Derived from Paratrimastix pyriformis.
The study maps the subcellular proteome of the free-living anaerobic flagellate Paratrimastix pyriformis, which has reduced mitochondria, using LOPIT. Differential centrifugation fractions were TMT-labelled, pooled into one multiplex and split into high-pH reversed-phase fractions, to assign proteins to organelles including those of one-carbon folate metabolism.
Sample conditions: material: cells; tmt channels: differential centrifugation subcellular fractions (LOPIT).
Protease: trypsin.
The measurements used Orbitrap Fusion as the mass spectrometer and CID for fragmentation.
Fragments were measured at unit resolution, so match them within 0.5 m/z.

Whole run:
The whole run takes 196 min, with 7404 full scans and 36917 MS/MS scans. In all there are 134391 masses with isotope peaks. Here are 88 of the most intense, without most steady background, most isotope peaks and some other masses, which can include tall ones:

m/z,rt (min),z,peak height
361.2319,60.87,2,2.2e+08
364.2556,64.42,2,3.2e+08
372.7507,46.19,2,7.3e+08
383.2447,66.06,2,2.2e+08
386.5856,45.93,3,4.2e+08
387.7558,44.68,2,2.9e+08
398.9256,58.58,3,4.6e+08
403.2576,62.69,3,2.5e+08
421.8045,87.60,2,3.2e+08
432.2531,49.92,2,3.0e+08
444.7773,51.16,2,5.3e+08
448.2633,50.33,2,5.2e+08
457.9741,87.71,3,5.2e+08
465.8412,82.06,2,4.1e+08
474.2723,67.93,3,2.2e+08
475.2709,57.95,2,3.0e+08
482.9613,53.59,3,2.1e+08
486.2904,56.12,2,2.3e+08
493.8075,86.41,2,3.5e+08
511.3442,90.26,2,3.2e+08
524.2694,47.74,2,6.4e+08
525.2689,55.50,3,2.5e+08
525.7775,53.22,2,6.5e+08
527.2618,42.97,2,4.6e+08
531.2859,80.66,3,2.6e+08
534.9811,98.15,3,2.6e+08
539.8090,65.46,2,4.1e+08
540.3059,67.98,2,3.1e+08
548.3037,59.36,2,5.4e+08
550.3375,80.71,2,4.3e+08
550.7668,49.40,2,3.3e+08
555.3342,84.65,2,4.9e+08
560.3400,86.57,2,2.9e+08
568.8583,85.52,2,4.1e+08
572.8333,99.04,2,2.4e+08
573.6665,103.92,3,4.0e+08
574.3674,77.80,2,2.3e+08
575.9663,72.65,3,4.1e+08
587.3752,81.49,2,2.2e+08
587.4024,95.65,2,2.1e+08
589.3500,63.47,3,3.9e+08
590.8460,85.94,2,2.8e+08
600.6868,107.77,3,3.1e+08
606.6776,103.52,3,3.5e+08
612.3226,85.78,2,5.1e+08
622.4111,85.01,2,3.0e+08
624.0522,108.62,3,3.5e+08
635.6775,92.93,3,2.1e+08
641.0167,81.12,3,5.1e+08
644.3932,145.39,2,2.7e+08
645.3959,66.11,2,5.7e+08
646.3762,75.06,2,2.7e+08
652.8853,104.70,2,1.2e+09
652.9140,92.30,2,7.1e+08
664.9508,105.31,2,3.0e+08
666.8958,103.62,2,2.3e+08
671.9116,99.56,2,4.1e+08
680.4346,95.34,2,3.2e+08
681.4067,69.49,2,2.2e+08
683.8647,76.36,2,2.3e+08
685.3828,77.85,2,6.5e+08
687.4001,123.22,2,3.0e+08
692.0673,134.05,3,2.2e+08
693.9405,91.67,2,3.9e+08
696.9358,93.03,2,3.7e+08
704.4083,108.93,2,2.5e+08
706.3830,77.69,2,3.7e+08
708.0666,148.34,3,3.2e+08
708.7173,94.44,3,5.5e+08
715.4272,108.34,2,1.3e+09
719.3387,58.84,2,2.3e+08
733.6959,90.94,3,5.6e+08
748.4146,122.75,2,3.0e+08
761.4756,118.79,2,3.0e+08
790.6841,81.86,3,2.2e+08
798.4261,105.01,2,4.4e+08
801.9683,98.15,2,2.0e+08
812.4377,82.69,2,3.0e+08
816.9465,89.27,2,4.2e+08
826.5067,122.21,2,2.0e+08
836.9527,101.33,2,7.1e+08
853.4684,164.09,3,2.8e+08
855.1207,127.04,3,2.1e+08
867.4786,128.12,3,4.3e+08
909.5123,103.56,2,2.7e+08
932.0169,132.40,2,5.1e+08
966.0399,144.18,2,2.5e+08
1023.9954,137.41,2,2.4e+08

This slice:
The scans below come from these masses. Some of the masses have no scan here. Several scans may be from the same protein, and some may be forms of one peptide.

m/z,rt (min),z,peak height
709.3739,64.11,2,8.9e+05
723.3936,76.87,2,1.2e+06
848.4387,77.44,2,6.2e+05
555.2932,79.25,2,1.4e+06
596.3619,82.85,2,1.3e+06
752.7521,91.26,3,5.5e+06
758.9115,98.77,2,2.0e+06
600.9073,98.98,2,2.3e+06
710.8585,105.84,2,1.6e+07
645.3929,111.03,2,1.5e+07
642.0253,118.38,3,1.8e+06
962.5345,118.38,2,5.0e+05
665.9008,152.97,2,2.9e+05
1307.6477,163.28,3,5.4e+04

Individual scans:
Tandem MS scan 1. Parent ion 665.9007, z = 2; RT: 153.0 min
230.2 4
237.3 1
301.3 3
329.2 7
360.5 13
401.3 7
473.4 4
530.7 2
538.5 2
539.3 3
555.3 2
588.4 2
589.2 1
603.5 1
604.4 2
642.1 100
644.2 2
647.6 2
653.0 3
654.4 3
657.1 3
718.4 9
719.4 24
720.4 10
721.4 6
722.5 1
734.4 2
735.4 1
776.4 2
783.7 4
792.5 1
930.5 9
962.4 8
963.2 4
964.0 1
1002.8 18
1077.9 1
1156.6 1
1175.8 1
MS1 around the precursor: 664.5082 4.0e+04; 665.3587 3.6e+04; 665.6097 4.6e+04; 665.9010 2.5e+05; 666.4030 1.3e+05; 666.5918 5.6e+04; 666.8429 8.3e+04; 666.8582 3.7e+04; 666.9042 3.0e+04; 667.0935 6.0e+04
Call: (tmt)-VPEIFDLLR (50%)
Peak assignments:
230.2 4 ?
237.3 1 ?
301.3 3 a1
329.2 7 b1
360.5 13 ?
401.3 7 y3
473.4 4 ?
530.7 2 ?
538.5 2 ?
539.3 3 ?
555.3 2 b3
588.4 2 ?
589.2 1 ?
603.5 1 ?
604.4 2 ?
642.1 100 ?
644.2 2 ?
647.6 2 ?
653.0 3 ?
654.4 3 ?
657.1 3 parent-H2O^2
718.4 9 ?
719.4 24 ?
720.4 10 ?
721.4 6 ?
722.5 1 ?
734.4 2 ?
735.4 1 ?
776.4 2 ?
783.7 4 ?
792.5 1 ?
930.5 9 b6
962.4 8 ?
963.2 4 ?
964.0 1 ?
1002.8 18 y8
1077.9 1 ?
1156.6 1 b8
1175.8 1 ?

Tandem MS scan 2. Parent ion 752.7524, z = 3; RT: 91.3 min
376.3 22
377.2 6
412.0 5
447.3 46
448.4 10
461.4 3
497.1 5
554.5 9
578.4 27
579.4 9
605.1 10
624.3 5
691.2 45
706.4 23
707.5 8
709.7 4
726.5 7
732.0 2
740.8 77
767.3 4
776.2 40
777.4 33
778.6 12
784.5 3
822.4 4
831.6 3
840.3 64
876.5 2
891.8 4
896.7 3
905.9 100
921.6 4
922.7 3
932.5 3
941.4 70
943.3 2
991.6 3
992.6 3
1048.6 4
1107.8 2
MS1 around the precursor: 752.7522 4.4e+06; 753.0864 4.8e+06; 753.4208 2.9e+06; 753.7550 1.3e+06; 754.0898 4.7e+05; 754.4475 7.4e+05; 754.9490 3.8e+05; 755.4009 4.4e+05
Call: (tmt)-QHTIIVADTGDVAQMAK(tmt) (99%)
Peak assignments:
376.3 22 y1
377.2 6 y1 13C
412.0 5 ?
447.3 46 y2
448.4 10 y2 13C
461.4 3 b6^2
497.1 5 ?
554.5 9 b8^2
578.4 27 y3
579.4 9 y3 13C
605.1 10 b9^2
624.3 5 ?
691.2 45 b11^2
706.4 23 y4
707.5 8 y4 13C
709.7 4 ?
726.5 7 ?
732.0 2 ?
740.8 77 b12^2
767.3 4 ?
776.2 40 b13^2
777.4 33 y5
778.6 12 y5 13C
784.5 3 ?
822.4 4 ?
831.6 3 ?
840.3 64 b14^2
876.5 2 y6
891.8 4 ?
896.7 3 ?
905.9 100 b15^2
921.6 4 b6
922.7 3 b6 13C
932.5 3 ?
941.4 70 b16^2
943.3 2 ?
991.6 3 y7
992.6 3 ?
1048.6 4 y8
1107.8 2 ?

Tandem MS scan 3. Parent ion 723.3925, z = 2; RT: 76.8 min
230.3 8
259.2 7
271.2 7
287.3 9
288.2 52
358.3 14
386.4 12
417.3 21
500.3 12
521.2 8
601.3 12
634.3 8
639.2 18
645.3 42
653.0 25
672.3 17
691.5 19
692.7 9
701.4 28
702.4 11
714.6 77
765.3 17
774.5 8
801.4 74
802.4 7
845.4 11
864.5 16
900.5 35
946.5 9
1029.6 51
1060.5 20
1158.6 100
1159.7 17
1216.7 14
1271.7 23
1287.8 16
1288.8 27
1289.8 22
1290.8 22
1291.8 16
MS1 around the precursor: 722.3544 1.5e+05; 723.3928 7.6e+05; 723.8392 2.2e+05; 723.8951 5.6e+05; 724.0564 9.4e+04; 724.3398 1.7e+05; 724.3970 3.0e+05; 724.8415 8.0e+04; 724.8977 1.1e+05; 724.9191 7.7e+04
Call: (tmt)-GVNTAEVEELR (99%)
Peak assignments:
230.3 8 ?
259.2 7 a1
271.2 7 y2-NH3
287.3 9 b1
288.2 52 y2
358.3 14 a2
386.4 12 b2
417.3 21 y3
500.3 12 b3
521.2 8 ?
601.3 12 b4
634.3 8 ?
639.2 18 ?
645.3 42 y5
653.0 25 ?
672.3 17 b5
691.5 19 ?
692.7 9 ?
701.4 28 ?
702.4 11 ?
714.6 77 parent-H2O^2
765.3 17 ?
774.5 8 y6
801.4 74 b6
802.4 7 b6 13C
845.4 11 y7
864.5 16 ?
900.5 35 b7
946.5 9 y8
1029.6 51 b8
1060.5 20 y9
1158.6 100 b9
1159.7 17 ?
1216.7 14 ?
1271.7 23 b10
1287.8 16 ?
1288.8 27 ?
1289.8 22 ?
1290.8 22 ?
1291.8 16 ?

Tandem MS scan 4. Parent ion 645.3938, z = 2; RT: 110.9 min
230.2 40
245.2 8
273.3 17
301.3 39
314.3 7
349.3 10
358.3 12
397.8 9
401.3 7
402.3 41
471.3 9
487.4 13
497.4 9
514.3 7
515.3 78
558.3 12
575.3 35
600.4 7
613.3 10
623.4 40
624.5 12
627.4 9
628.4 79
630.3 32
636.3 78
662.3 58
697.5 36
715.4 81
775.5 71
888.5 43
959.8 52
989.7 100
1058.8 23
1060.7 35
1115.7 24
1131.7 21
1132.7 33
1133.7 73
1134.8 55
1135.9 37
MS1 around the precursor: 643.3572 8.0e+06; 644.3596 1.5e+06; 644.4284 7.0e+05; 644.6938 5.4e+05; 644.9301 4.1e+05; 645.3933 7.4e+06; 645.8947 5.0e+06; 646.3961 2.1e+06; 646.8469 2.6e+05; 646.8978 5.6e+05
Call: (tmt)-ATLISPFVGR (99%)
Peak assignments:
230.2 40 ?
245.2 8 ?
273.3 17 a1
301.3 39 b1
314.3 7 y3-NH3
349.3 10 ?
358.3 12 ?
397.8 9 ?
401.3 7 ?
402.3 41 b2
471.3 9 ?
487.4 13 a3
497.4 9 b3-H2O
514.3 7 ?
515.3 78 b3
558.3 12 y5-NH3
575.3 35 y5
600.4 7 a4
613.3 10 ?
623.4 40 ?
624.5 12 ?
627.4 9 ?
628.4 79 b4
630.3 32 ?
636.3 78 parent-H2O^2
662.3 58 y6
697.5 36 ?
715.4 81 b5
775.5 71 y7
888.5 43 y8
959.8 52 ?
989.7 100 y9
1058.8 23 b8
1060.7 35 ?
1115.7 24 b9
1131.7 21 ?
1132.7 33 ?
1133.7 73 ?
1134.8 55 ?
1135.9 37 ?

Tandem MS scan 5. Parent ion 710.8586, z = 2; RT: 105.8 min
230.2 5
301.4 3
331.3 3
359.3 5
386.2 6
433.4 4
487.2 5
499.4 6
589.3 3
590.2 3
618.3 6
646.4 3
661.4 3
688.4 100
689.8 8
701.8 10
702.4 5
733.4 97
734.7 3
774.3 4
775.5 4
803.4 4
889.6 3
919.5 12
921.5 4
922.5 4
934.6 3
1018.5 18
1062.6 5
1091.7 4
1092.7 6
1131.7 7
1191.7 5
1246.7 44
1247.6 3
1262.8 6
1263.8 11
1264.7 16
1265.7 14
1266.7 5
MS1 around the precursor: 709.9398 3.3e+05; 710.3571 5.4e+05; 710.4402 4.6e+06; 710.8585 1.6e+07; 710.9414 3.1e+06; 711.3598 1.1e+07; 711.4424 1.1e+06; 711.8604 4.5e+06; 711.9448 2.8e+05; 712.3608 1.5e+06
Call: (tmt)-EQMDWVLDR (99%)
Peak assignments:
230.2 5 ?
301.4 3 ?
331.3 3 a1
359.3 5 b1
386.2 6 y3-NH3
433.4 4 ?
487.2 5 b2
499.4 6 ?
589.3 3 ?
590.2 3 ?
618.3 6 b3
646.4 3 ?
661.4 3 ?
688.4 100 y5
689.8 8 ?
701.8 10 parent-H2O^2
702.4 5 ?
733.4 97 b4
734.7 3 ?
774.3 4 ?
775.5 4 ?
803.4 4 y6
889.6 3 ?
919.5 12 b5
921.5 4 ?
922.5 4 ?
934.6 3 y7
1018.5 18 b6
1062.6 5 y8
1091.7 4 ?
1092.7 6 ?
1131.7 7 b7
1191.7 5 ?
1246.7 44 b8
1247.6 3 b8 13C
1262.8 6 ?
1263.8 11 ?
1264.7 16 ?
1265.7 14 ?
1266.7 5 ?

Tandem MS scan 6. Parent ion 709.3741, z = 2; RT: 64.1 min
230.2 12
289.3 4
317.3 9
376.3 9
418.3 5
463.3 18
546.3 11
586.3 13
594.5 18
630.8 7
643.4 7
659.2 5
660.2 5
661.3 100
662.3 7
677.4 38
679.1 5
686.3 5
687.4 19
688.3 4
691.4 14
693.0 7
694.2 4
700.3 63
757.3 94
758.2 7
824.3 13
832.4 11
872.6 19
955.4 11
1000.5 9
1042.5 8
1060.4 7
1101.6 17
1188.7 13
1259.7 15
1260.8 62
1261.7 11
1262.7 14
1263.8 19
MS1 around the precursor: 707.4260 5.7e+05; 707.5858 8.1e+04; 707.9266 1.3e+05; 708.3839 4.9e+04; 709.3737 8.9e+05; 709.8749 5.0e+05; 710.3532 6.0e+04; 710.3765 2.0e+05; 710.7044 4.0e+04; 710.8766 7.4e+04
Call: (tmt)-STQDYMSK(tmt) (99%)
Peak assignments:
230.2 12 ?
289.3 4 a1
317.3 9 b1
376.3 9 y1
418.3 5 b2
463.3 18 y2
546.3 11 b3
586.3 13 ?
594.5 18 y3
630.8 7 ?
643.4 7 b4-H2O
659.2 5 ?
660.2 5 ?
661.3 100 b4
662.3 7 b4 13C
677.4 38 ?
679.1 5 ?
686.3 5 ?
687.4 19 ?
688.3 4 ?
691.4 14 ?
693.0 7 ?
694.2 4 ?
700.3 63 parent-H2O^2
757.3 94 y4
758.2 7 y4 13C
824.3 13 b5
832.4 11 ?
872.6 19 y5
955.4 11 b6
1000.5 9 y6
1042.5 8 b7
1060.4 7 ?
1101.6 17 y7
1188.7 13 ?
1259.7 15 ?
1260.8 62 ?
1261.7 11 ?
1262.7 14 ?
1263.8 19 ?

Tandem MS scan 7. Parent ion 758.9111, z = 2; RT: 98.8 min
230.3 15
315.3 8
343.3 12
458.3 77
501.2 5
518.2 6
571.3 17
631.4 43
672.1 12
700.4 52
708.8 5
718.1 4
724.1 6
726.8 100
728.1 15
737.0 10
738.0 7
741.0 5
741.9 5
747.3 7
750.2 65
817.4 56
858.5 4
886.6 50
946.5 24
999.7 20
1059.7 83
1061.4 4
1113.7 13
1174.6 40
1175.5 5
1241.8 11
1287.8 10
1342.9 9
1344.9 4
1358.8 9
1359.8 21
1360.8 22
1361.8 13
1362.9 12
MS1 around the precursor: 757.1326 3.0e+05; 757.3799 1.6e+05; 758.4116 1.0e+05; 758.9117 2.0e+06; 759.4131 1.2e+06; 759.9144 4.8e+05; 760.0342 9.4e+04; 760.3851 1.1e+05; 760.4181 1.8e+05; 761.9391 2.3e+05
Call: (tmt)-IDLEGELNQTR (99%)
Peak assignments:
230.3 15 ?
315.3 8 a1
343.3 12 b1
458.3 77 b2
501.2 5 y4-NH3
518.2 6 y4
571.3 17 b3
631.4 43 y5
672.1 12 ?
700.4 52 b4
708.8 5 ?
718.1 4 ?
724.1 6 ?
726.8 100 ?
728.1 15 ?
737.0 10 ?
738.0 7 ?
741.0 5 ?
741.9 5 ?
747.3 7 ?
750.2 65 parent-H2O^2
817.4 56 y7
858.5 4 a6
886.6 50 b6
946.5 24 y8
999.7 20 b7
1059.7 83 y9
1061.4 4 ?
1113.7 13 b8
1174.6 40 y10
1175.5 5 y10 13C
1241.8 11 b9
1287.8 10 ?
1342.9 9 b10
1344.9 4 ?
1358.8 9 ?
1359.8 21 ?
1360.8 22 ?
1361.8 13 ?
1362.9 12 ?

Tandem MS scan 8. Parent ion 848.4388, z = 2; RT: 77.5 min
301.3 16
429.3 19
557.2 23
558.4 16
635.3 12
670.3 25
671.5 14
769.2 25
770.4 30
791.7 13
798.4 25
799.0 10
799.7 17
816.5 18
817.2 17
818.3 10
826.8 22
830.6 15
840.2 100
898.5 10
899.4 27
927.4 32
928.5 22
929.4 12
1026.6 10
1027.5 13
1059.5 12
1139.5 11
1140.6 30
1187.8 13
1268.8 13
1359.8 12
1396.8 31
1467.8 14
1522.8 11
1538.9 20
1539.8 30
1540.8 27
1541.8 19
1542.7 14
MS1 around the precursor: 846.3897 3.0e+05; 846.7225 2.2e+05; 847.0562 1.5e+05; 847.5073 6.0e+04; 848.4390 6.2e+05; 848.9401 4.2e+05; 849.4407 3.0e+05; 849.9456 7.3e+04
Call: (tmt)-AQQLQEMQTAYR (99%)
Peak assignments:
301.3 16 b1
429.3 19 b2
557.2 23 b3
558.4 16 ?
635.3 12 ?
670.3 25 b4
671.5 14 b4 13C
769.2 25 y6
770.4 30 a5
791.7 13 ?
798.4 25 b5
799.0 10 ?
799.7 17 ?
816.5 18 ?
817.2 17 ?
818.3 10 ?
826.8 22 ?
830.6 15 ?
840.2 100 parent-NH3^2
898.5 10 y7
899.4 27 ?
927.4 32 b6
928.5 22 b6 13C
929.4 12 ?
1026.6 10 ?
1027.5 13 ?
1059.5 12 ?
1139.5 11 y9
1140.6 30 ?
1187.8 13 ?
1268.8 13 ?
1359.8 12 ?
1396.8 31 ?
1467.8 14 ?
1522.8 11 ?
1538.9 20 ?
1539.8 30 ?
1540.8 27 ?
1541.8 19 ?
1542.7 14 ?

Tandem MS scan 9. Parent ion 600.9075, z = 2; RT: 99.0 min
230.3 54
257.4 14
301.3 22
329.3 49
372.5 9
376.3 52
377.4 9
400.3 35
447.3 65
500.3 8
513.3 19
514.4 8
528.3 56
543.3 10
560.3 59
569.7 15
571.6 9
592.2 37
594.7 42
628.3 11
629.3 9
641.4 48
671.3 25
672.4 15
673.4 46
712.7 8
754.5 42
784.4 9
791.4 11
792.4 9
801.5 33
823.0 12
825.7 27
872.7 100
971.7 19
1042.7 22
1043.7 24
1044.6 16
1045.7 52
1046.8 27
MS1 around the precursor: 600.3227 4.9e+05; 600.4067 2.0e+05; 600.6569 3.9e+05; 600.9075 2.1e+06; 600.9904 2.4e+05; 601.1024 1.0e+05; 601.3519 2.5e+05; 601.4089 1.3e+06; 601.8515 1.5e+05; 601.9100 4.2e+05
Call: (tmt)-VAQLLAK(tmt) (99%)
Peak assignments:
230.3 54 ?
257.4 14 ?
301.3 22 a1
329.3 49 b1
372.5 9 ?
376.3 52 y1
377.4 9 y1 13C
400.3 35 b2
447.3 65 y2
500.3 8 a3
513.3 19 ?
514.4 8 ?
528.3 56 b3
543.3 10 y3-NH3
560.3 59 y3
569.7 15 ?
571.6 9 ?
592.2 37 parent-H2O^2
594.7 42 ?
628.3 11 ?
629.3 9 ?
641.4 48 b4
671.3 25 ?
672.4 15 ?
673.4 46 y4
712.7 8 ?
754.5 42 b5
784.4 9 ?
791.4 11 ?
792.4 9 ?
801.5 33 y5
823.0 12 ?
825.7 27 ?
872.7 100 y6
971.7 19 ?
1042.7 22 ?
1043.7 24 ?
1044.6 16 ?
1045.7 52 ?
1046.8 27 ?

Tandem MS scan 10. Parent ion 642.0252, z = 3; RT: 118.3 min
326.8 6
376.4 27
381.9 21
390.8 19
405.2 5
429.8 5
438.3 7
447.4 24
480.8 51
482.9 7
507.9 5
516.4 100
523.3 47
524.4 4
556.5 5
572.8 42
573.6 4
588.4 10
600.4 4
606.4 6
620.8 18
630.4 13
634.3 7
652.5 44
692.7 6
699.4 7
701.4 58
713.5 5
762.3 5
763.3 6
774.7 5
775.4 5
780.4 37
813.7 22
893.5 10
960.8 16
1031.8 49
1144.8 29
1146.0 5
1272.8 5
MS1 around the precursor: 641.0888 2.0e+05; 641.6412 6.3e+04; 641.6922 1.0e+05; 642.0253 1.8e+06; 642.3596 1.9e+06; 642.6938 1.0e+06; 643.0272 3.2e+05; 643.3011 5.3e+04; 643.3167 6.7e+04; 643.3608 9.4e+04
Call: (tmt)-LENINFALQEM(ox)K(tmt) (99%)
Peak assignments:
326.8 6 y3^2
376.4 27 y1
381.9 21 ?
390.8 19 y4^2
405.2 5 ?
429.8 5 ?
438.3 7 ?
447.4 24 y5^2
480.8 51 b6^2
482.9 7 y6^2
507.9 5 ?
516.4 100 b7^2
523.3 47 y2
524.4 4 y2 13C
556.5 5 y7^2
572.8 42 b8^2
573.6 4 ?
588.4 10 ?
600.4 4 ?
606.4 6 ?
620.8 18 ?
630.4 13 ?
634.3 7 ?
652.5 44 y3
692.7 6 b10-H2O^2
699.4 7 b4
701.4 58 b10^2
713.5 5 ?
762.3 5 ?
763.3 6 ?
774.7 5 ?
775.4 5 ?
780.4 37 y4
813.7 22 b5
893.5 10 y5
960.8 16 b6
1031.8 49 b7
1144.8 29 b8
1146.0 5 b8 13C
1272.8 5 b9

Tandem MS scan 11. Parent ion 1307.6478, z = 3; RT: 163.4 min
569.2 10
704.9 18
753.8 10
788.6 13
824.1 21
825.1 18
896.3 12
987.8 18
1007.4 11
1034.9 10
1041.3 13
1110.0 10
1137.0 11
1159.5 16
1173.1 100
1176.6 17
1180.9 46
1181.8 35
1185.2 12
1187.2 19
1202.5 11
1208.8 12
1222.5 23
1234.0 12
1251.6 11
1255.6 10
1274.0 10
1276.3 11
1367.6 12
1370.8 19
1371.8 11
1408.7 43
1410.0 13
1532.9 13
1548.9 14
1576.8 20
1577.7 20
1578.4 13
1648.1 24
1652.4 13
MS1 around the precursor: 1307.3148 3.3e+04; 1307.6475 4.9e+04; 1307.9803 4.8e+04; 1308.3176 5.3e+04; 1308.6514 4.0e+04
Call: (tmt)-ILILTLGNIPAAESYC(cam)AENAPAPGAAADGDSDDVYR as its M+1 isotope (60%)
Peak assignments:
569.2 10 ?
704.9 18 y14^2
753.8 10 ?
788.6 13 ?
824.1 21 ?
825.1 18 ?
896.3 12 ?
987.8 18 ?
1007.4 11 ?
1034.9 10 ?
1041.3 13 y9
1110.0 10 ?
1137.0 11 b19^2
1159.5 16 ?
1173.1 100 b20^2
1176.6 17 ?
1180.9 46 b9
1181.8 35 b9 13C
1185.2 12 ?
1187.2 19 ?
1202.5 11 ?
1208.8 12 ?
1222.5 23 ?
1234.0 12 ?
1251.6 11 ?
1255.6 10 ?
1274.0 10 ?
1276.3 11 ?
1367.6 12 ?
1370.8 19 y27^2
1371.8 11 ?
1408.7 43 y14
1410.0 13 ?
1532.9 13 ?
1548.9 14 b13
1576.8 20 y16
1577.7 20 y16 13C
1578.4 13 ?
1648.1 24 ?
1652.4 13 ?

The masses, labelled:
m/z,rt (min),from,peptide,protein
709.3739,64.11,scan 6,(tmt)-STQDYMSK(tmt),Nucleoprotein TPR (A0ABQ8U850)
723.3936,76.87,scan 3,(tmt)-GVNTAEVEELR,Nucleoprotein TPR (A0ABQ8U850)
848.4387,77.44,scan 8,(tmt)-AQQLQEMQTAYR,Nucleoprotein TPR (A0ABQ8U850)
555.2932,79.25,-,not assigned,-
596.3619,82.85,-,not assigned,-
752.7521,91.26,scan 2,(tmt)-QHTIIVADTGDVAQMAK(tmt),Transaldolase (A0ABQ8UW30)
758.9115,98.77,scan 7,(tmt)-IDLEGELNQTR,Nucleoprotein TPR (A0ABQ8U850)
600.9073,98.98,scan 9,(tmt)-VAQLLAK(tmt),Transaldolase (A0ABQ8UW30)
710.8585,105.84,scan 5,(tmt)-EQMDWVLDR,Transaldolase (A0ABQ8UW30)
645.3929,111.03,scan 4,(tmt)-ATLISPFVGR,Transaldolase (A0ABQ8UW30)
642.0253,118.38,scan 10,(tmt)-LENINFALQEM(ox)K(tmt),Alpha-actinin A (A0ABQ8U4V7)
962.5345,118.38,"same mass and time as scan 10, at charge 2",(tmt)-LENINFALQEM(ox)K(tmt),Alpha-actinin A (A0ABQ8U4V7)
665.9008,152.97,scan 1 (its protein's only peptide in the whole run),(tmt)-VPEIFDLLR (only a guess),"Uncharacterized protein (A0ABQ8UFB5), if the peptide is right (rests on one peptide)"
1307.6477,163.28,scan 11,(tmt)-ILILTLGNIPAAESYC(cam)AENAPAPGAAADGDSDDVYR as its M+1 isotope (uncertain),"Transaldolase (A0ABQ8UW30), if the peptide is right"

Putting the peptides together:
- Scans 2, 4, 5 and 9: 4 peptides of Transaldolase (PAPYR_925, A0ABQ8UW30). These scans cover residues 99-105, 500-516, 559-567 and 663-672 of its 812 residues. Scan 11 may belong here too.
- Scans 3, 6, 7 and 8: 4 peptides of Nucleoprotein TPR (PAPYR_10645, A0ABQ8U850). These scans cover residues 215-222, 1139-1149, 1153-1163 and 1209-1220 of its 1552 residues.